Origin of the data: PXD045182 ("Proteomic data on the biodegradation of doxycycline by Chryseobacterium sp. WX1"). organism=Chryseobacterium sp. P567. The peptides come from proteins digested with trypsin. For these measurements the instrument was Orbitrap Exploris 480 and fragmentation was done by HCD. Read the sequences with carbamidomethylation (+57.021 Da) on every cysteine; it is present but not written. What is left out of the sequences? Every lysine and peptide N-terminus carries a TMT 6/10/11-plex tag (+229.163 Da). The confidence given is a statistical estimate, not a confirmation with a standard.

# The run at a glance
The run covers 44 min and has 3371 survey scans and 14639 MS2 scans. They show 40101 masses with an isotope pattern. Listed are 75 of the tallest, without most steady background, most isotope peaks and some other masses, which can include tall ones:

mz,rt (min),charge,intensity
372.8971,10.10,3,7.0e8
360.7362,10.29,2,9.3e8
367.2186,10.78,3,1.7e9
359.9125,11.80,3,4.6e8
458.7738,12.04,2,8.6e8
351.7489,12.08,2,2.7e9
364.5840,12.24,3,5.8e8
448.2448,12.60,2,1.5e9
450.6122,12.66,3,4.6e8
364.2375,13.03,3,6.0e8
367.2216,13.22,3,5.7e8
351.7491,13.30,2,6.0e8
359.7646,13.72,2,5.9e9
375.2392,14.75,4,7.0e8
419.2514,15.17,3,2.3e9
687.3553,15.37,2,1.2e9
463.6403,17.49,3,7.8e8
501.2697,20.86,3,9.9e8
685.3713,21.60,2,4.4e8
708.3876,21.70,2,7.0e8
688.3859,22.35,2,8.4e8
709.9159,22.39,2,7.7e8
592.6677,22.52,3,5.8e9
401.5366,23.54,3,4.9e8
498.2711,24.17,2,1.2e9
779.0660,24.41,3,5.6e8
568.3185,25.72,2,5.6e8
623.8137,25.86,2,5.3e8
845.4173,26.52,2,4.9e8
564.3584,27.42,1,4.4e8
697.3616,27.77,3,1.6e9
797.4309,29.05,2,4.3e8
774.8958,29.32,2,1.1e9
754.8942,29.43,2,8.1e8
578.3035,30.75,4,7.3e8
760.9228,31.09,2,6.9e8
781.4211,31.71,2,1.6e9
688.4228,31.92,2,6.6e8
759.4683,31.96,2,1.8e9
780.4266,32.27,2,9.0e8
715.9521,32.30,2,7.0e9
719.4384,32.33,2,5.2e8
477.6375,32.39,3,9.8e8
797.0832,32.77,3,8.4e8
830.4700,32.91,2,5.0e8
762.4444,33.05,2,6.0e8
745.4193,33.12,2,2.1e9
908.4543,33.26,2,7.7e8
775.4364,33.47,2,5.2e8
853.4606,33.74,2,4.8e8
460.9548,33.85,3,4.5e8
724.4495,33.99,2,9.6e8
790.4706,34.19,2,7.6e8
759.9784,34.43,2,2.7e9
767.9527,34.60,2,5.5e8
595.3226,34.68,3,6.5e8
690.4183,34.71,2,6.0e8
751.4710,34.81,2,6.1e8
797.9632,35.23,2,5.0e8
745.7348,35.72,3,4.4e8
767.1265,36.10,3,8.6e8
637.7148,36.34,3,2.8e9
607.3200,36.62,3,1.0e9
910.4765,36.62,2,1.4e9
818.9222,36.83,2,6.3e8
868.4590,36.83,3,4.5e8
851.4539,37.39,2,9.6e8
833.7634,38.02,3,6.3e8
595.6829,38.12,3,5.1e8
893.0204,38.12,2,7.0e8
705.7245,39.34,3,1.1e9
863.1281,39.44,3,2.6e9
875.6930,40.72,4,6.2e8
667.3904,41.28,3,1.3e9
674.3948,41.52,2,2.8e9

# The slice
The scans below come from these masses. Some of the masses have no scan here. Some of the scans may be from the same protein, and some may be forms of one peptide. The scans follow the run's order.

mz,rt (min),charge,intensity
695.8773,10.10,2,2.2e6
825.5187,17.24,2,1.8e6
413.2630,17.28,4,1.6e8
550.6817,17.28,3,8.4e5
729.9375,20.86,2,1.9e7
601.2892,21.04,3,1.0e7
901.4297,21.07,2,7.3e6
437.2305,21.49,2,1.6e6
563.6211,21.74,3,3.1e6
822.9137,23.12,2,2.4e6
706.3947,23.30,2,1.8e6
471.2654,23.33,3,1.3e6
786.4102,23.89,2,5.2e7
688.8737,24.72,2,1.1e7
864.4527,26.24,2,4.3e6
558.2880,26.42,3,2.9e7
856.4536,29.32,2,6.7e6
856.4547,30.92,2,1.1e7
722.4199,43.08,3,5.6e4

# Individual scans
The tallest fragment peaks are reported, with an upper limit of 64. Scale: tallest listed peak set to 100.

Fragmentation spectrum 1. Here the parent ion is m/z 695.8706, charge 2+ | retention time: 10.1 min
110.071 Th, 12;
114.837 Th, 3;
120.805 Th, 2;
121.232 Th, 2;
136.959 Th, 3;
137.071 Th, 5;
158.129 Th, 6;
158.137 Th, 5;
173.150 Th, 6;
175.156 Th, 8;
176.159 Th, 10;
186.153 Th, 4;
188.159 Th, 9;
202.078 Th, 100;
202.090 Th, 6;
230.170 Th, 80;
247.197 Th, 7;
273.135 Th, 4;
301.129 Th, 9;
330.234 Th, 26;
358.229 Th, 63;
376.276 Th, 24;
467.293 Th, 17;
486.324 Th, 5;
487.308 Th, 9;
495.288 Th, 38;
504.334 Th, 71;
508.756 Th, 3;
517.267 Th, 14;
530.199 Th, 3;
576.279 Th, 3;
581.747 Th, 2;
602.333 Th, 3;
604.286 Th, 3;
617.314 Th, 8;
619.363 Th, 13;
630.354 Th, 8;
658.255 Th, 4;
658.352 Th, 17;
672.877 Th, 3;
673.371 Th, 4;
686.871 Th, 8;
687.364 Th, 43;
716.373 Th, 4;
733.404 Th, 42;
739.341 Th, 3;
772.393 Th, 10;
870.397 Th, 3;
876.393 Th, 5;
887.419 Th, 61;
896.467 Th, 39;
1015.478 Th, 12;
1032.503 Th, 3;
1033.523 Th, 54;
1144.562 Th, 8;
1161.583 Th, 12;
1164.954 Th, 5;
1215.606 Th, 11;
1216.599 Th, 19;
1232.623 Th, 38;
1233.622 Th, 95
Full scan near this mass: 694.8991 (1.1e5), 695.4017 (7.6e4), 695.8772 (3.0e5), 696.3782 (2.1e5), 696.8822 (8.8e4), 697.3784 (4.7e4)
Fragment assignments: y1 (376.276), y2 (504.334), y3 (619.363), y4 (733.404), y5 (896.467), y6 (1033.523), y6²⁺ (517.267), b1 (358.229), b2 (495.288), b3 (658.352), b4 (772.393), b5 (887.419), b6 (1015.478), y2-H2O (486.324), y2-NH3 (487.308), y3-NH3 (602.333), y4-NH3 (716.373), y6-NH3²⁺ (508.756), b5-NH3 (870.397), a1 (330.234), a2 (467.293), a3 (630.354), parent-H2O²⁺ (686.871), parent-NH3²⁺ (687.364), internal-HY-CO (273.135), internal-HY (301.129), internal-HYND (530.199), imm(H) (110.071), whole tag (230.170)
Best hit: QHYNDQK (90%)

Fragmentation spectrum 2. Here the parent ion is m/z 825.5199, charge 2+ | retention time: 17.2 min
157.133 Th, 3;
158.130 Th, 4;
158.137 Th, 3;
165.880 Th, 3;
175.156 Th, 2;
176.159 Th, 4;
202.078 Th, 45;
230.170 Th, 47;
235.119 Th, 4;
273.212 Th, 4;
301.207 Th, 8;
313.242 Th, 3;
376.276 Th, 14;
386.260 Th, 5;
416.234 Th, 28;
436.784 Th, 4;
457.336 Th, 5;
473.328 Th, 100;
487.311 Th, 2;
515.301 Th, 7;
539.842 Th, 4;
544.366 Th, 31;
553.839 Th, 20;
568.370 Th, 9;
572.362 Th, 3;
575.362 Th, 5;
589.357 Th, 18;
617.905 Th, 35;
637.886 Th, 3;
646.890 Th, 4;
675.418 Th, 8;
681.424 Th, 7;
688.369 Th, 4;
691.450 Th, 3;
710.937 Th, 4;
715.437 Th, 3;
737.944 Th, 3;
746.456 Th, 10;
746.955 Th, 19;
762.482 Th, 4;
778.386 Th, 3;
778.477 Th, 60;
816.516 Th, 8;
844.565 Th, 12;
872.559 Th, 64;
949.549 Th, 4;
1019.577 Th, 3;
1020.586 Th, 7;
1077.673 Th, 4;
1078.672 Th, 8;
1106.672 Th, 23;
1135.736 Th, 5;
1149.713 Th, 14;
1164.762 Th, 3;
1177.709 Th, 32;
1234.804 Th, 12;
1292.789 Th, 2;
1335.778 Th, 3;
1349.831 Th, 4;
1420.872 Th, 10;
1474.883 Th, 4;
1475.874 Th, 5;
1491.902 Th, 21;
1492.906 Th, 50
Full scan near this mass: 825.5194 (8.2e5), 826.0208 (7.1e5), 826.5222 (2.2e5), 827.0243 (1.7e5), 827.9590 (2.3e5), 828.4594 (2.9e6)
Fragment assignments: y1 (376.276), y2 (473.328), y3 (544.366), y4 (681.424), y5 (778.477), y6 (1135.736), y6²⁺ (568.370), y7 (1234.804), y7²⁺ (617.905), y8 (1349.831), y8²⁺ (675.418), b1 (301.207), b2 (416.234), b3 (515.301), b4 (872.559), b4²⁺ (436.784), b6 (1106.672), b6²⁺ (553.839), b7 (1177.709), b7²⁺ (589.357), b8²⁺ (637.886), a1 (273.212), a3 (487.311), a4 (844.565), a6 (1078.672), a7 (1149.713), parent-H2O²⁺ (816.516), internal-PH (235.119), internal-VK (457.336), internal-DVK (572.362), internal-VKPH (691.450), whole tag (230.170)
Best hit: ADVKPHAPK (99%)

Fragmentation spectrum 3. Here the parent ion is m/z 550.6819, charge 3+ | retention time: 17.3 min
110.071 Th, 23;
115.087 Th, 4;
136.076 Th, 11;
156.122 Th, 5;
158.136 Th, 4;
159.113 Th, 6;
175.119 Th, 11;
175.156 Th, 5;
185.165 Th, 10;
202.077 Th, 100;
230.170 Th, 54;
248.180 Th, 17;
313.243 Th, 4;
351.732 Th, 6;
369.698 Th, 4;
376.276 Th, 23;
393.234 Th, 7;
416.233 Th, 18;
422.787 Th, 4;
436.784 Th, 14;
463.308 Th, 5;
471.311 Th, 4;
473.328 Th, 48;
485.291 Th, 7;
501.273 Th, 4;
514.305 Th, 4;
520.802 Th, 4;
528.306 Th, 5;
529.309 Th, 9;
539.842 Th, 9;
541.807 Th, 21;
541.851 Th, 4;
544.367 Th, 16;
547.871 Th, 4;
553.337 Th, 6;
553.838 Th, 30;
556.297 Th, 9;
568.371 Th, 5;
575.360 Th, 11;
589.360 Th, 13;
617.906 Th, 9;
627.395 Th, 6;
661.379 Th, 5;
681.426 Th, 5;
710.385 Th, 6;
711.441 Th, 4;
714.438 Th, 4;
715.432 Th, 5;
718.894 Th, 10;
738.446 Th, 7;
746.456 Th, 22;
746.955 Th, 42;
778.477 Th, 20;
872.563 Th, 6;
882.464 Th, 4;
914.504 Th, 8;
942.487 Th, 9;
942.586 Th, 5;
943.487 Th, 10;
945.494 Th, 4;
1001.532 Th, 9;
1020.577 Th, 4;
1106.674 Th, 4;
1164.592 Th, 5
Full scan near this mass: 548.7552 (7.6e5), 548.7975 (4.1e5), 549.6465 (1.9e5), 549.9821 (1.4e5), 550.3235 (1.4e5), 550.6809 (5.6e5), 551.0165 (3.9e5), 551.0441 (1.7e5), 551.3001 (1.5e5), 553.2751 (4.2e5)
Same neutral mass as scan 2, at another charge and at about the same time. Recurring here: scan 2's b7²⁺, y1, y2, y3, y4, y5, y6²⁺ and y7²⁺.
Fragment assignments: y1 (376.276), y2 (473.328), y3 (544.367), y4 (681.426), y5 (778.477), y6²⁺ (568.371), y7²⁺ (617.906), b2 (416.233), b4 (872.563), b4²⁺ (436.784), b6 (1106.674), b6²⁺ (553.838), b7²⁺ (589.360), imm(H) (110.071), whole tag (230.170)
Best hit: ADVKPHAPK (99%)

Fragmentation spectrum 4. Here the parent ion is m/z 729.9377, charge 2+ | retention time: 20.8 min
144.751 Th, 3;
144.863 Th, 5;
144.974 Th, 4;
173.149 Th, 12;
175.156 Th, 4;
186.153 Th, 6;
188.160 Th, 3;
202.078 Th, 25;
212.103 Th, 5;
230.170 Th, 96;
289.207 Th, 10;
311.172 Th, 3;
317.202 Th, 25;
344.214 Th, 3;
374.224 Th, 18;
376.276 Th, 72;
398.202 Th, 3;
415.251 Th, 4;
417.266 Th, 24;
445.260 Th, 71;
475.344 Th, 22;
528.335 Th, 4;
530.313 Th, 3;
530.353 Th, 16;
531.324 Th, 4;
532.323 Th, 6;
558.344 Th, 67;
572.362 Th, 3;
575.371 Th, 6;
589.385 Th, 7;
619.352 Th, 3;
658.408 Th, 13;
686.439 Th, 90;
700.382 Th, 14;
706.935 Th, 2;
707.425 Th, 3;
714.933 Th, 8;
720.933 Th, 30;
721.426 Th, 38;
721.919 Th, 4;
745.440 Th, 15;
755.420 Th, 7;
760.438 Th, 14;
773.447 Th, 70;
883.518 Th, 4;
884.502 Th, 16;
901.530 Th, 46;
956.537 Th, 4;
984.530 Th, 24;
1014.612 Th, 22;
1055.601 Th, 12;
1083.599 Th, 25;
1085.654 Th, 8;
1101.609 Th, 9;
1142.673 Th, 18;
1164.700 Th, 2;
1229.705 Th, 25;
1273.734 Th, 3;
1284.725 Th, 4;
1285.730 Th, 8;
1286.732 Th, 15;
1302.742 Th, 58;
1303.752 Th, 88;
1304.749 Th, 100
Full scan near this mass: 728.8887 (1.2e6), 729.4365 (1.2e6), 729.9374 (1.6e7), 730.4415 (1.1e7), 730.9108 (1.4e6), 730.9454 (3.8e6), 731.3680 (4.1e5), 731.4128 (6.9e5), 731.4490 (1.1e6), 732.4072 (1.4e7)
Fragment assignments: y1 (376.276), y2 (475.344), y3 (589.385), y4 (686.439), y6 (901.530), y7 (1014.612), y8 (1085.654), y9 (1142.673), b1 (317.202), b2 (374.224), b3 (445.260), b4 (558.344), b8 (984.530), b9 (1083.599), y3-NH3 (572.362), y6-H2O (883.518), y6-NH3 (884.502), b6-H2O (755.420), a1 (289.207), a3 (417.266), a4 (530.353), a8 (956.537), a9 (1055.601), parent-H2O²⁺ (720.933), parent-NH3²⁺ (721.426), internal-PN (212.103), internal-PNV (311.172), internal-SPNV (398.202), whole tag (230.170)
Best hit: SGAIQSPNVK (99%)

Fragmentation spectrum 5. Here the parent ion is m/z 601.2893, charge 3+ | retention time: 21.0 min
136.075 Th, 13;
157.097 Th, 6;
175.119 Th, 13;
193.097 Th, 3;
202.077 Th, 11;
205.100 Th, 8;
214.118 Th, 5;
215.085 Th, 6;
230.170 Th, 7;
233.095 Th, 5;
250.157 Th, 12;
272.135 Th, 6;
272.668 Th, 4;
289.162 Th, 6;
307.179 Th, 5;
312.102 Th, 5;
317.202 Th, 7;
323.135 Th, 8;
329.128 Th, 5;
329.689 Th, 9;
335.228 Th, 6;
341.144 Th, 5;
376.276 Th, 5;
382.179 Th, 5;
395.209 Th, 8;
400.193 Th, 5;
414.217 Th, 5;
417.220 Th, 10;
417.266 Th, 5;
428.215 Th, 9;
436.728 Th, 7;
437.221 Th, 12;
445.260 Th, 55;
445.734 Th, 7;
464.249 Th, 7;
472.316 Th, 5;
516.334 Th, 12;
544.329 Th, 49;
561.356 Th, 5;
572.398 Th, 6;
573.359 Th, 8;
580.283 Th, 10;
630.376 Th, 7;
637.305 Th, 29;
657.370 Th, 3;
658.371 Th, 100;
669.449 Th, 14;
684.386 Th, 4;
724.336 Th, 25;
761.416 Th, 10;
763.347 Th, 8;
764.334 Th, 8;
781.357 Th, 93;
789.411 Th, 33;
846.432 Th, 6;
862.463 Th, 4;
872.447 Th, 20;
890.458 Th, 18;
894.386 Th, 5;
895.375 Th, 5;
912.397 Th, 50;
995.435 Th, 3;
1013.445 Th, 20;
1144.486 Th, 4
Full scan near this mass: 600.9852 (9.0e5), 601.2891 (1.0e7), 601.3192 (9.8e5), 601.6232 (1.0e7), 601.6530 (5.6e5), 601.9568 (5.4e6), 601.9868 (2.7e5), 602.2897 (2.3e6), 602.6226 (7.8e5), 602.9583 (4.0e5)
Fragment assignments: y1 (175.119), y2 (289.162), y3 (417.220), y4 (580.283), y5 (637.305), y6 (724.336), y7 (781.357), y8 (912.397), y9 (1013.445), y10 (1144.486), b1 (317.202), b2 (445.260), b3 (544.329), b4 (658.371), b5 (789.411), b6 (890.458), y2-NH3 (272.135), y3-NH3 (400.193), y7-H2O (763.347), y7-NH3 (764.334), y7-H2O²⁺ (382.179), y8-H2O (894.386), y8-NH3 (895.375), y9-H2O (995.435), b6-H2O (872.447), a2 (417.266), a3 (516.334), a4 (630.376), a5 (761.416), a6 (862.463), internal-MT-CO (205.100), internal-VN (214.118), internal-MT-H2O (215.085), internal-MT (233.095), imm(Y) (136.075), whole tag (230.170)
Best hit: SQVNMTMGSGYQNR (99%)

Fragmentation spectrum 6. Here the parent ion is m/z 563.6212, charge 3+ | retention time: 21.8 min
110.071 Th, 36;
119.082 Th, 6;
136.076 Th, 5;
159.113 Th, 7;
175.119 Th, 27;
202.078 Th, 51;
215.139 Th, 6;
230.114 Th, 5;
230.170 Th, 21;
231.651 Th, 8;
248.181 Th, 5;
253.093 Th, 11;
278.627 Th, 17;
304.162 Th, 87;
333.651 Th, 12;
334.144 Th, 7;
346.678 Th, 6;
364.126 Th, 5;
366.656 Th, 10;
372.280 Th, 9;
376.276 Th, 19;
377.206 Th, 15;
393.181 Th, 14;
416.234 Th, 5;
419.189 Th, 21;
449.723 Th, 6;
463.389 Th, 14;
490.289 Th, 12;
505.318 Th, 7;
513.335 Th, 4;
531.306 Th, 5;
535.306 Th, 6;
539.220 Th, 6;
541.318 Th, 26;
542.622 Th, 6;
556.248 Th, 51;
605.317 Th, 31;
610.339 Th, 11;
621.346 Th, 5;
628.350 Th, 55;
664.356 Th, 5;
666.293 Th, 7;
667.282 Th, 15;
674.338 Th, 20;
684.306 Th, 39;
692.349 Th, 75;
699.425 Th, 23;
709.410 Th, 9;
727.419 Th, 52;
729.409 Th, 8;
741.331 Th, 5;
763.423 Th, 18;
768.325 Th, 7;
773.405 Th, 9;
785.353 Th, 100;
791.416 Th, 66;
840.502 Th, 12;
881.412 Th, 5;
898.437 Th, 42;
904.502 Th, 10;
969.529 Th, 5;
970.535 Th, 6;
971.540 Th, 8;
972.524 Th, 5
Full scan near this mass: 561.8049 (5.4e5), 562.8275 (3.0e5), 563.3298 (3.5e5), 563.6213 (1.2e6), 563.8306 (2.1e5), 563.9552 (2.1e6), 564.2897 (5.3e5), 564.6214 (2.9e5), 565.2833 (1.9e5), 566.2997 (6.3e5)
Fragment assignments: y1 (175.119), y2 (304.162), y3 (419.189), y4 (556.248), y4²⁺ (278.627), y5 (684.306), y6 (785.353), y6²⁺ (393.181), y7 (898.437), y7²⁺ (449.723), b1 (377.206), b2 (490.289), b3 (605.317), b4 (692.349), b5 (791.416), b6 (904.502), y4-NH3 (539.220), y5-H2O (666.293), y5-NH3 (667.282), y5-H2O²⁺ (333.651), y5-NH3²⁺ (334.144), y6-NH3 (768.325), y7-NH3 (881.412), b3-CH4SO (541.318), b4-CH4SO (628.350), b4-H2O (674.338), b5-CH4SO (727.419), b5-H2O (773.405), b6-CH4SO (840.502), a4 (664.356), a5 (763.423), internal-IT (215.139), internal-TQ (230.114), internal-HD (253.093), imm(H) (110.071), whole tag (230.170)
Best hit: M[+15.9949]IDSVITQHDER (99%)

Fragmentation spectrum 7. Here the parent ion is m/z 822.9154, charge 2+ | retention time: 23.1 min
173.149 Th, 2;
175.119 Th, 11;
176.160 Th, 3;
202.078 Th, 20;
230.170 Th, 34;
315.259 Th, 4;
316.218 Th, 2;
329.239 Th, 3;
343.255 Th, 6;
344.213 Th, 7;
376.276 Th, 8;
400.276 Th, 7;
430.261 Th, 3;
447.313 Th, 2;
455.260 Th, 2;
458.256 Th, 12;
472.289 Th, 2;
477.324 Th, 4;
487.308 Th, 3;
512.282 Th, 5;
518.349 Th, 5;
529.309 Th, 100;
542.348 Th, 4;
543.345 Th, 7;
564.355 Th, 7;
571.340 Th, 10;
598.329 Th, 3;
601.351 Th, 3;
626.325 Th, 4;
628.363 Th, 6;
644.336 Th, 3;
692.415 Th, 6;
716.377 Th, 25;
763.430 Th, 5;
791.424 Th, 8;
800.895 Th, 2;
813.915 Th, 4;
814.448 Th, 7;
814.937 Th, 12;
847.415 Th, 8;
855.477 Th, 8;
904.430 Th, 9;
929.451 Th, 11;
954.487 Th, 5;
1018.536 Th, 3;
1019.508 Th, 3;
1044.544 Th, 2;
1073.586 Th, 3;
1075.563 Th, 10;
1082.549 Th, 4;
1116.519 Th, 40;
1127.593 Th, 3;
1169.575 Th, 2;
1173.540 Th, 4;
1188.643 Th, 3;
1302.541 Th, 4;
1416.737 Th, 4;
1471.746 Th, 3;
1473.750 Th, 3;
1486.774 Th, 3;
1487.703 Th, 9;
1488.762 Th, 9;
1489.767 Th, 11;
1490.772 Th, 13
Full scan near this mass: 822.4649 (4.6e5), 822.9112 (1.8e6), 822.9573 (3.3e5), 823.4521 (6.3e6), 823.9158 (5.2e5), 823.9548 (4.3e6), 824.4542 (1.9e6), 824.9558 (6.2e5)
Fragment assignments: y1 (175.119), y4 (472.289), y5 (529.309), y6 (644.336), y9 (929.451), b1 (343.255), b2 (400.276), b3 (487.308), b4 (601.351), b5 (716.377), b6 (847.415), b9 (1116.519), b10 (1173.540), y4-NH3 (455.260), y5-NH3 (512.282), y6-H2O (626.325), a1 (315.259), parent-H2O²⁺ (813.915), whole tag (230.170)
Best hit: LGSNDMGPN[+0.9840]GPTVR (99%)

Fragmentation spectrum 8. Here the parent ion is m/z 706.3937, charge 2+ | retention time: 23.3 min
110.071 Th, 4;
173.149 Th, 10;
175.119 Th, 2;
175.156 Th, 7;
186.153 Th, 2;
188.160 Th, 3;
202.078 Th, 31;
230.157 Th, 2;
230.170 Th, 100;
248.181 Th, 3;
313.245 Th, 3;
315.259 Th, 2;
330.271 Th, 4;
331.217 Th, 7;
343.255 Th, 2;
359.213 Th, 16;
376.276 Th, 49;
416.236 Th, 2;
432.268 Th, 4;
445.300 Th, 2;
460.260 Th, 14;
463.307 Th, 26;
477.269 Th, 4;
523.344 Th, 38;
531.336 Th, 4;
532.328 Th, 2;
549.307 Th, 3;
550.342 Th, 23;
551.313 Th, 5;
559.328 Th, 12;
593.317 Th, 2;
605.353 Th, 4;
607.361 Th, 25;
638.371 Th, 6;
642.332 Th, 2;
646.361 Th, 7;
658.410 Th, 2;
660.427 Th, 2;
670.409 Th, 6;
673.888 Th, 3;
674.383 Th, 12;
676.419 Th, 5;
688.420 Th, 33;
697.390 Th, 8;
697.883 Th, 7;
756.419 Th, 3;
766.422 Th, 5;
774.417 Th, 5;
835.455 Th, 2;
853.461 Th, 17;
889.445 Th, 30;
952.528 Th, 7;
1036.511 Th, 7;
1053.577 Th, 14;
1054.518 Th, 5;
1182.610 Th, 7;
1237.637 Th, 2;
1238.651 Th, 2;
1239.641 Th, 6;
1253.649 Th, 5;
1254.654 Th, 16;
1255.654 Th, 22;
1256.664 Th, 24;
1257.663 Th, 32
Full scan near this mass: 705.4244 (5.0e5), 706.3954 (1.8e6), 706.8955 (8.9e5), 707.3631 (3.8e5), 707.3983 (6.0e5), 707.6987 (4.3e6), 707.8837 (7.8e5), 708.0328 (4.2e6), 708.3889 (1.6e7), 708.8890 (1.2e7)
Fragment assignments: y1 (376.276), y2 (523.344), y3 (638.371), y4 (766.422), y5 (853.461), y6 (952.528), y7 (1053.577), b1 (359.213), b2 (460.260), b3 (559.328), b4 (646.361), b5 (774.417), b6 (889.445), b7 (1036.511), y5-H2O (835.455), a1 (331.217), a2 (432.268), a3 (531.336), parent-H2O²⁺ (697.390), parent-NH3²⁺ (697.883), whole tag (230.170)
Best hit: ETVSQDFK (99%)

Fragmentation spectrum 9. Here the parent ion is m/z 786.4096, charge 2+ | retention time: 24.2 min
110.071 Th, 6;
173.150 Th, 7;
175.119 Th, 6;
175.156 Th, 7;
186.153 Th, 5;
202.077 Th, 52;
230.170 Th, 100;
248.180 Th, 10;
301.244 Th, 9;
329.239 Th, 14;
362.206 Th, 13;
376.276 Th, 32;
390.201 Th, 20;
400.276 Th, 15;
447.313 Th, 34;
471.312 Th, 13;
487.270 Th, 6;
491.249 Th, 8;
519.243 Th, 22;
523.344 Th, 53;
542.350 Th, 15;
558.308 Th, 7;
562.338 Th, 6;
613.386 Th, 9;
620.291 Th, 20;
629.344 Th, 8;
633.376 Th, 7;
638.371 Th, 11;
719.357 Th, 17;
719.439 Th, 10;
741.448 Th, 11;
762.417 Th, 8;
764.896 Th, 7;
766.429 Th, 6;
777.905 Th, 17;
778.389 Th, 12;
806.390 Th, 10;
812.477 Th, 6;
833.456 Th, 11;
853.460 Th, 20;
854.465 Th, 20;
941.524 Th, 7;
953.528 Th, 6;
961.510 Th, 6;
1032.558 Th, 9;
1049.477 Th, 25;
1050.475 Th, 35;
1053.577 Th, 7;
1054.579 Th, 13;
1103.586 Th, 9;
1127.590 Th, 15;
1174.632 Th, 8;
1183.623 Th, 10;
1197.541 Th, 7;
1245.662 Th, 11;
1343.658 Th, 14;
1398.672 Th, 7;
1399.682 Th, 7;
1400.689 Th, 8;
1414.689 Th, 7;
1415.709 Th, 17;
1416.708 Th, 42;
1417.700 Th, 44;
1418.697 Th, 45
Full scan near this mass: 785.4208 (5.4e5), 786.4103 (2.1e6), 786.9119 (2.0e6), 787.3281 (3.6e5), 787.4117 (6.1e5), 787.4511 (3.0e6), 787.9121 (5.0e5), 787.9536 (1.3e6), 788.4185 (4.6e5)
Against scan 8, this peptide measures about 160.03 Da heavier. Recurring here: that scan's y1, y2, y3, y4, y5 and y7. Shifted by that mass: that scan's b1 to 519.243 (b2 here), b2 to 620.291 (b3 here), b3 to 719.357 (b4 here), b4 to 806.390 (b5 here), b6 to 1049.477 (b7 here).
Fragment assignments: y1 (376.276), y2 (523.344), y3 (638.371), y4 (766.429), y5 (853.460), y7 (1053.577), b1 (390.201), b2 (519.243), b3 (620.291), b4 (719.357), b5 (806.390), b7 (1049.477), a1 (362.206), a2 (491.249), whole tag (230.170), y5 M+1 (854.465)
Best hit: CETVSQDFK (99%)

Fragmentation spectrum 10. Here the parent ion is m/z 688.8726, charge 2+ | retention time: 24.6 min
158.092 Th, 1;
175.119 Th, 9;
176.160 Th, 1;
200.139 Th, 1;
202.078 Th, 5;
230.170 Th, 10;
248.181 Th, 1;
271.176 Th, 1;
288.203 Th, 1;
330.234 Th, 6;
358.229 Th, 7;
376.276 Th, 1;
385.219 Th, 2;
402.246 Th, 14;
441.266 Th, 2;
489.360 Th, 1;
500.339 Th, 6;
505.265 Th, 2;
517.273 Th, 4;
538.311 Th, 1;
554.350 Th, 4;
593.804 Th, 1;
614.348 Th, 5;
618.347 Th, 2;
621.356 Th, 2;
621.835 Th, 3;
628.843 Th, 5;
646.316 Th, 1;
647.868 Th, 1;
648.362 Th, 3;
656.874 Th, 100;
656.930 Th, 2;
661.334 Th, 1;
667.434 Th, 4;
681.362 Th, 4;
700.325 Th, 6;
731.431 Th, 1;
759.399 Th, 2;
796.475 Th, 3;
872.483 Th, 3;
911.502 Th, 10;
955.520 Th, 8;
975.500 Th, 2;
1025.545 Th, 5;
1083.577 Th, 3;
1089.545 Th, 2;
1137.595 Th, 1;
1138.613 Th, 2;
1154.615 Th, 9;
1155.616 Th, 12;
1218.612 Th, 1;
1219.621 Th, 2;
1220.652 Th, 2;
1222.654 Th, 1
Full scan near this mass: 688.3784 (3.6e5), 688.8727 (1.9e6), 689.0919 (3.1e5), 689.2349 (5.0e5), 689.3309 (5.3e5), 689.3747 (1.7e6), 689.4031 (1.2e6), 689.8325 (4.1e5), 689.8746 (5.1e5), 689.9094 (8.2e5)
Fragment assignments: y1 (175.119), y2 (288.203), y3 (402.246), y4 (517.273), y5 (646.316), y6 (759.399), y7 (872.483), b1 (358.229), b2 (505.265), b3 (618.347), b4 (731.431), b6 (975.500), b7 (1089.545), y1-NH3 (158.092), y2-NH3 (271.176), y3-NH3 (385.219), y8-CH4SO (955.520), b2-CH4SO (441.266), b3-CH4SO (554.350), b4-CH4SO (667.434), b5-CH4SO (796.475), b6-CH4SO (911.502), b7-CH4SO (1025.545), a1 (330.234), parent-CH4SO²⁺ (656.874), whole tag (230.170)
Best hit: QM[+15.9949]ILEDNIR (99%)

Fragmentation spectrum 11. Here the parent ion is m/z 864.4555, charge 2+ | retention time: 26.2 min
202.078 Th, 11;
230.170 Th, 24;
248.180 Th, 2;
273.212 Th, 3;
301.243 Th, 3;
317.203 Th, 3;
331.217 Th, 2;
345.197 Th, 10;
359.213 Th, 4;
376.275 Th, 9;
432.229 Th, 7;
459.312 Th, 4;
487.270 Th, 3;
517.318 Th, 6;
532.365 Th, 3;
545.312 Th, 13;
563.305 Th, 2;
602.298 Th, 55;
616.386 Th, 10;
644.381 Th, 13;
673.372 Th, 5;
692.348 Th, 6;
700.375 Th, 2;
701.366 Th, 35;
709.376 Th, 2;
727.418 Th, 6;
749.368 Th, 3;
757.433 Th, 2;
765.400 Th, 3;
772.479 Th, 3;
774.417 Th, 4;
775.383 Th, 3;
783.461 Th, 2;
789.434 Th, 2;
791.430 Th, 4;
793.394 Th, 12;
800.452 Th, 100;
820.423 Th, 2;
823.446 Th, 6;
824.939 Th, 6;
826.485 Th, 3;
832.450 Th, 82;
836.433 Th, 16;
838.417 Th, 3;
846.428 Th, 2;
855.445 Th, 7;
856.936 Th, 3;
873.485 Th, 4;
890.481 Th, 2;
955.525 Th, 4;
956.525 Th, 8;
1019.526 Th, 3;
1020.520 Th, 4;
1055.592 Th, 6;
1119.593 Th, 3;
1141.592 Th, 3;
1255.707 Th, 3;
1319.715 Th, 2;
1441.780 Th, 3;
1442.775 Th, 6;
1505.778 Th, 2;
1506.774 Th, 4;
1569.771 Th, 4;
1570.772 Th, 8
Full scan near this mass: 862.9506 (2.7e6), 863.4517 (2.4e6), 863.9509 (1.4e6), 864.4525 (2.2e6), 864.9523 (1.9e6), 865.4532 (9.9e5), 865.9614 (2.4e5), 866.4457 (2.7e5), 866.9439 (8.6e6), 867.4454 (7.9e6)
Fragment assignments: y1 (376.275), y4 (709.376), y5 (838.417), b1 (345.197), b2 (432.229), b3 (545.312), b4 (644.381), b6 (890.481), b7 (1019.526), y2-CH4SO (459.312), y5-CH4SO (774.417), y6-CH4SO (873.485), y7-CH4SO (1020.520), y8-CH4SO (1119.593), y10-CH4SO (1319.715), b5-CH4SO (727.418), b6-CH4SO (826.485), b7-CH4SO (955.525), b9-CH4SO (1141.592), a1 (317.203), a3 (517.318), a4 (616.386), parent-CH4SO²⁺ (832.450), parent-H2O²⁺ (855.445), whole tag (230.170)
Best hit: DSIVM[+15.9949]VEGEM[+15.9949]K (99%)

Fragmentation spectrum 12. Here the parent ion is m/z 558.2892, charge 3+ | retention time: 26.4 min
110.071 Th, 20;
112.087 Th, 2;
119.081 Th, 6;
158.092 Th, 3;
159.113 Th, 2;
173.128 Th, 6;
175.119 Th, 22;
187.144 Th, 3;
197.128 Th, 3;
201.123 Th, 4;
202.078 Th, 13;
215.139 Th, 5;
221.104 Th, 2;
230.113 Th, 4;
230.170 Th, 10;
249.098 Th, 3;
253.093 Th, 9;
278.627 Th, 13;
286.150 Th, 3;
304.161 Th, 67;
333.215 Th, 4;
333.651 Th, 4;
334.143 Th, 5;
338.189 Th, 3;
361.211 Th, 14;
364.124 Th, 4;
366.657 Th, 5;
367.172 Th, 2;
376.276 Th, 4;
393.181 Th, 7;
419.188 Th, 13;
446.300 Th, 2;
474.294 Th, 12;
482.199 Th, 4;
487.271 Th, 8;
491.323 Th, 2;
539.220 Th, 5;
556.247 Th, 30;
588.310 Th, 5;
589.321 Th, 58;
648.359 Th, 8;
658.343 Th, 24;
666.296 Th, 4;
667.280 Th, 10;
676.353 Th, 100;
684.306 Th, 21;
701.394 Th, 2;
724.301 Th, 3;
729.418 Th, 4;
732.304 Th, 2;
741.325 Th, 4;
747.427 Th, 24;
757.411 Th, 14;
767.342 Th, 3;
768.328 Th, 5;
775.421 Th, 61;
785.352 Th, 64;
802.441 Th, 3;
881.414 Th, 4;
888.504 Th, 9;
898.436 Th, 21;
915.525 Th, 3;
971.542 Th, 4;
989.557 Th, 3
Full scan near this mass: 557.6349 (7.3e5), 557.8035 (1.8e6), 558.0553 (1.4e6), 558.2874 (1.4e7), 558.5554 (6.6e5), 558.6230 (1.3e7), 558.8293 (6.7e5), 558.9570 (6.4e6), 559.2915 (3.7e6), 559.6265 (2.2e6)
Relative to scan 6, the neutral mass is about 16.00 Da lighter. Shared peaks include that scan's y2, y3, y4, y4²⁺, y5, y6, y6²⁺ and y7. Moved by the same mass: scan 6's b1 to 361.211, b2 to 474.294, b3 to 589.321, b4 to 676.353, b5 to 775.421.
Fragment assignments: y1 (175.119), y2 (304.161), y3 (419.188), y4 (556.247), y4²⁺ (278.627), y5 (684.306), y6 (785.352), y6²⁺ (393.181), y7 (898.436), b1 (361.211), b2 (474.294), b3 (589.321), b4 (676.353), b5 (775.421), b6 (888.504), b7 (989.557), y1-NH3 (158.092), y2-H2O (286.150), y4-NH3 (539.220), y5-H2O (666.296), y5-NH3 (667.280), y5-H2O²⁺ (333.651), y5-NH3²⁺ (334.143), y6-H2O (767.342), y6-NH3 (768.328), y7-NH3 (881.414), b4-H2O (658.343), b5-H2O (757.411), b7-H2O (971.542), a1 (333.215), a2 (446.300), a4 (648.359), a5 (747.427), internal-IT-CO (187.144), internal-IT-H2O (197.128), internal-IT (215.139), internal-TQ (230.113), internal-HD (253.093), internal-TQH (367.172), internal-TQHD (482.199), imm(H) (110.071), imm(R-NH3) (112.087), whole tag (230.170)
Best hit: MIDSVITQHDER (99%)

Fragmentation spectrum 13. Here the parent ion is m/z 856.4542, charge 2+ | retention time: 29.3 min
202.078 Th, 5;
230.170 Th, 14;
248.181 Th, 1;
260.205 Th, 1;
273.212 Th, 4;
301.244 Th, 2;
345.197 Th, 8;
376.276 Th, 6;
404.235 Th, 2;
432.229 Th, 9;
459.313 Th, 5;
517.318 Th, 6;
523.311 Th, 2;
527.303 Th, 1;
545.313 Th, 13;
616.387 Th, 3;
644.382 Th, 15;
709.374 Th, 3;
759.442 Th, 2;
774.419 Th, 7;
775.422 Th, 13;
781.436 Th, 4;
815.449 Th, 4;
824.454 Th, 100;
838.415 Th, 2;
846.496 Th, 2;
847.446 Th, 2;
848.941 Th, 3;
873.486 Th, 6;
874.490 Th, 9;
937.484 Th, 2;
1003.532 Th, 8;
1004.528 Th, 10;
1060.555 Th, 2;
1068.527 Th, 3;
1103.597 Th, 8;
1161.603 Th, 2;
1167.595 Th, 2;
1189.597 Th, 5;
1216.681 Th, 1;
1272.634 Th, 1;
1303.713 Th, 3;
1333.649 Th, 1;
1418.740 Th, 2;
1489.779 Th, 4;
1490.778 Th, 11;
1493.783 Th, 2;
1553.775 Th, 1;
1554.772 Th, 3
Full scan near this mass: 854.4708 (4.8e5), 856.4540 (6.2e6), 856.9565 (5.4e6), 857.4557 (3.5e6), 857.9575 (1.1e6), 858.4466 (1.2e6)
Against scan 11, this peptide measures about 16.00 Da lighter. Shared peaks include that scan's b1, b2, b3, b4, y1, y4 and y5. Shifted by that mass: scan 11's b6 to 874.490, b7 to 1003.532.
Fragment assignments: y1 (376.276), y2 (523.311), y4 (709.374), y5 (838.415), y6 (937.484), y7 (1068.527), y8 (1167.595), b1 (345.197), b2 (432.229), b3 (545.313), b4 (644.382), b5 (775.422), b6 (874.490), b7 (1003.532), b8 (1060.555), b9 (1189.597), y2-CH4SO (459.313), y5-CH4SO (774.419), y6-CH4SO (873.486), y7-CH4SO (1004.528), y8-CH4SO (1103.597), y9-CH4SO (1216.681), y10-CH4SO (1303.713), b3-H2O (527.303), b10-CH4SO (1272.634), a2 (404.235), a3 (517.318), a4 (616.387), a6 (846.496), a9 (1161.603), parent-CH4SO²⁺ (824.454), parent-H2O²⁺ (847.446), whole tag (230.170)
Best hit: DSIVMVEGEM[+15.9949]K (99%)

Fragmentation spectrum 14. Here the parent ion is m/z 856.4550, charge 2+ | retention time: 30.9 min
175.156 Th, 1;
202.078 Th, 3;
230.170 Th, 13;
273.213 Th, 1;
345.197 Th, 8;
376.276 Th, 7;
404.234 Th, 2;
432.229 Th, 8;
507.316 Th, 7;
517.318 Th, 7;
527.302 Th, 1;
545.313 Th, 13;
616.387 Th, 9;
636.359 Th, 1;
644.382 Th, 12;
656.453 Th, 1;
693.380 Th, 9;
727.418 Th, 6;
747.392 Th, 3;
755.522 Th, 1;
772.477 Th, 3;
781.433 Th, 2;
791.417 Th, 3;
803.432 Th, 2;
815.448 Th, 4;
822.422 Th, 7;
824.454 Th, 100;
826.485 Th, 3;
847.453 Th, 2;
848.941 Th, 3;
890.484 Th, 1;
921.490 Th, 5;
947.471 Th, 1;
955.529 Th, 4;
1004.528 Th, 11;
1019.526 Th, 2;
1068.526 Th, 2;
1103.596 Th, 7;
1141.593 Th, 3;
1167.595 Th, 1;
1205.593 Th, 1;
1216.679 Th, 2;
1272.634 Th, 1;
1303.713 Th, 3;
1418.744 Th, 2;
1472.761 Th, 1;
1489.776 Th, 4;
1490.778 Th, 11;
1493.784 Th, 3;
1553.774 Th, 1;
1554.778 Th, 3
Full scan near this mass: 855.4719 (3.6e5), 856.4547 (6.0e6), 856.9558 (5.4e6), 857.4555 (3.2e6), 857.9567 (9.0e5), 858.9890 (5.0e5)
The same precursor as scan 13, but 2 min later. A modification may sit on another residue here, which would move the fragments between the two sites. Recurring here: that scan's b1, b2, b3, b4, y1, y7 and y8.
Fragment assignments: y1 (376.276), y2 (507.316), y3 (636.359), y4 (693.380), y5 (822.422), y6 (921.490), y7 (1068.526), y8 (1167.595), b1 (345.197), b2 (432.229), b3 (545.313), b4 (644.382), b5 (791.417), b6 (890.484), b7 (1019.526), b9 (1205.593), y7-CH4SO (1004.528), y8-CH4SO (1103.596), y9-CH4SO (1216.679), y10-CH4SO (1303.713), b3-H2O (527.302), b5-CH4SO (727.418), b6-CH4SO (826.485), b7-CH4SO (955.529), b9-CH4SO (1141.593), b10-CH4SO (1272.634), a2 (404.234), a3 (517.318), a4 (616.387), parent-CH4SO²⁺ (824.454), parent-H2O²⁺ (847.453), whole tag (230.170)
Best hit: DSIVM[+15.9949]VEGEMK (99%)

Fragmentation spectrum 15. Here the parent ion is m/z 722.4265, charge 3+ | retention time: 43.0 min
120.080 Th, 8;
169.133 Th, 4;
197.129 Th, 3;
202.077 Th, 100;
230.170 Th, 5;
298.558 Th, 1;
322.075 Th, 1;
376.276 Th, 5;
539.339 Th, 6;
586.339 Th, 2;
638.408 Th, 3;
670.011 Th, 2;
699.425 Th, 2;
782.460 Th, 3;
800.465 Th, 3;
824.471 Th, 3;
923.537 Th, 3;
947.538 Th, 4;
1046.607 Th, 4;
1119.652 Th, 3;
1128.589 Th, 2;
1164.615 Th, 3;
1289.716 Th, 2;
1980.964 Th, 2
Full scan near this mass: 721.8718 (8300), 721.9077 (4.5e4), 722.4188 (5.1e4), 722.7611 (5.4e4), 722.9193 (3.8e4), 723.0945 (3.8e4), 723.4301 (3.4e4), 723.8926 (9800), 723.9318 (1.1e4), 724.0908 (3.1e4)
Fragment assignments: y1 (376.276), y2 (539.339), y3 (638.408), y5 (824.471), y6 (923.537), y8 (1119.652), b3 (586.339), b4 (699.425), b5 (800.465), b6 (947.538), b7 (1046.607), b5-H2O (782.460), imm(F) (120.080), whole tag (230.170)
Best hit: INEITFVPVVGEVYK (99%)

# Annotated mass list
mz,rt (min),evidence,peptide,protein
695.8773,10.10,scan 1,QHYNDQK,DNA topoisomerase (ATP-hydrolyzing) (A0A1Z3W1A5)
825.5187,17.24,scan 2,ADVKPHAPK,pnp
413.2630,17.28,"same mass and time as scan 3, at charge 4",ADVKPHAPK,pnp
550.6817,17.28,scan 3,ADVKPHAPK,pnp
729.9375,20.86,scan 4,SGAIQSPNVK,T9SS type A sorting domain-containing protein (A0A411DLN1)
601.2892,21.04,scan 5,SQVNMTMGSGYQNR,T9SS type A sorting domain-containing protein (A0A411DLN1)
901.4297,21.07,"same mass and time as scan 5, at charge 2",SQVNMTMGSGYQNR,T9SS type A sorting domain-containing protein (A0A411DLN1)
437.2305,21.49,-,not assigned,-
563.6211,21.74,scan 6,M[+15.9949]IDSVITQHDER,pnp
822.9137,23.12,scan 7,LGSNDMGPN[+0.9840]GPTVR,DNA topoisomerase (ATP-hydrolyzing) (A0A1Z3W1A5)
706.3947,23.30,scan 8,ETVSQDFK,SRPBCC domain-containing protein (A0A411DRB8)
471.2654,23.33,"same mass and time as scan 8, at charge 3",ETVSQDFK,SRPBCC domain-containing protein (A0A411DRB8)
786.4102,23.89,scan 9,CETVSQDFK,SRPBCC domain-containing protein (A0A411DRB8)
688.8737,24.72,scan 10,QM[+15.9949]ILEDNIR,pnp
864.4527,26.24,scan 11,DSIVM[+15.9949]VEGEM[+15.9949]K,pnp
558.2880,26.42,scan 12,MIDSVITQHDER,pnp
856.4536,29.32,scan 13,DSIVMVEGEM[+15.9949]K,pnp
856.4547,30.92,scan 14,DSIVM[+15.9949]VEGEMK,pnp
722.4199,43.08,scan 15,INEITFVPVVGEVYK,pnp

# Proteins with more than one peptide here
- Scans 1 and 7: 2 peptides of DNA topoisomerase (ATP-hydrolyzing) (EG352_04955, A0A1Z3W1A5, Chryseobacterium indologenes). These scans cover residues 318-331 and 396-402 of its 628 residues.
- Scans 2, 3, 6, 10, 11, 12, 13, 14 and 15: 5 peptides of Polyribonucleotide nucleotidyltransferase (pnp, A0A411DQJ8, Chryseobacterium indologenes). These scans cover residues 187-197, 315-323, 372-383, 554-562 and 623-637 of its 751 residues.
- Scans 4 and 5: 2 peptides of T9SS type A sorting domain-containing protein (EU348_08870, A0A411DLN1, Chryseobacterium indologenes). These scans cover residues 29-42 and 247-256 of its 430 residues.
- Scans 8 and 9: 2 peptides of SRPBCC domain-containing protein (EU348_17765, A0A411DRB8, Chryseobacterium indologenes). These scans cover residues 50-58 of its 163 residues.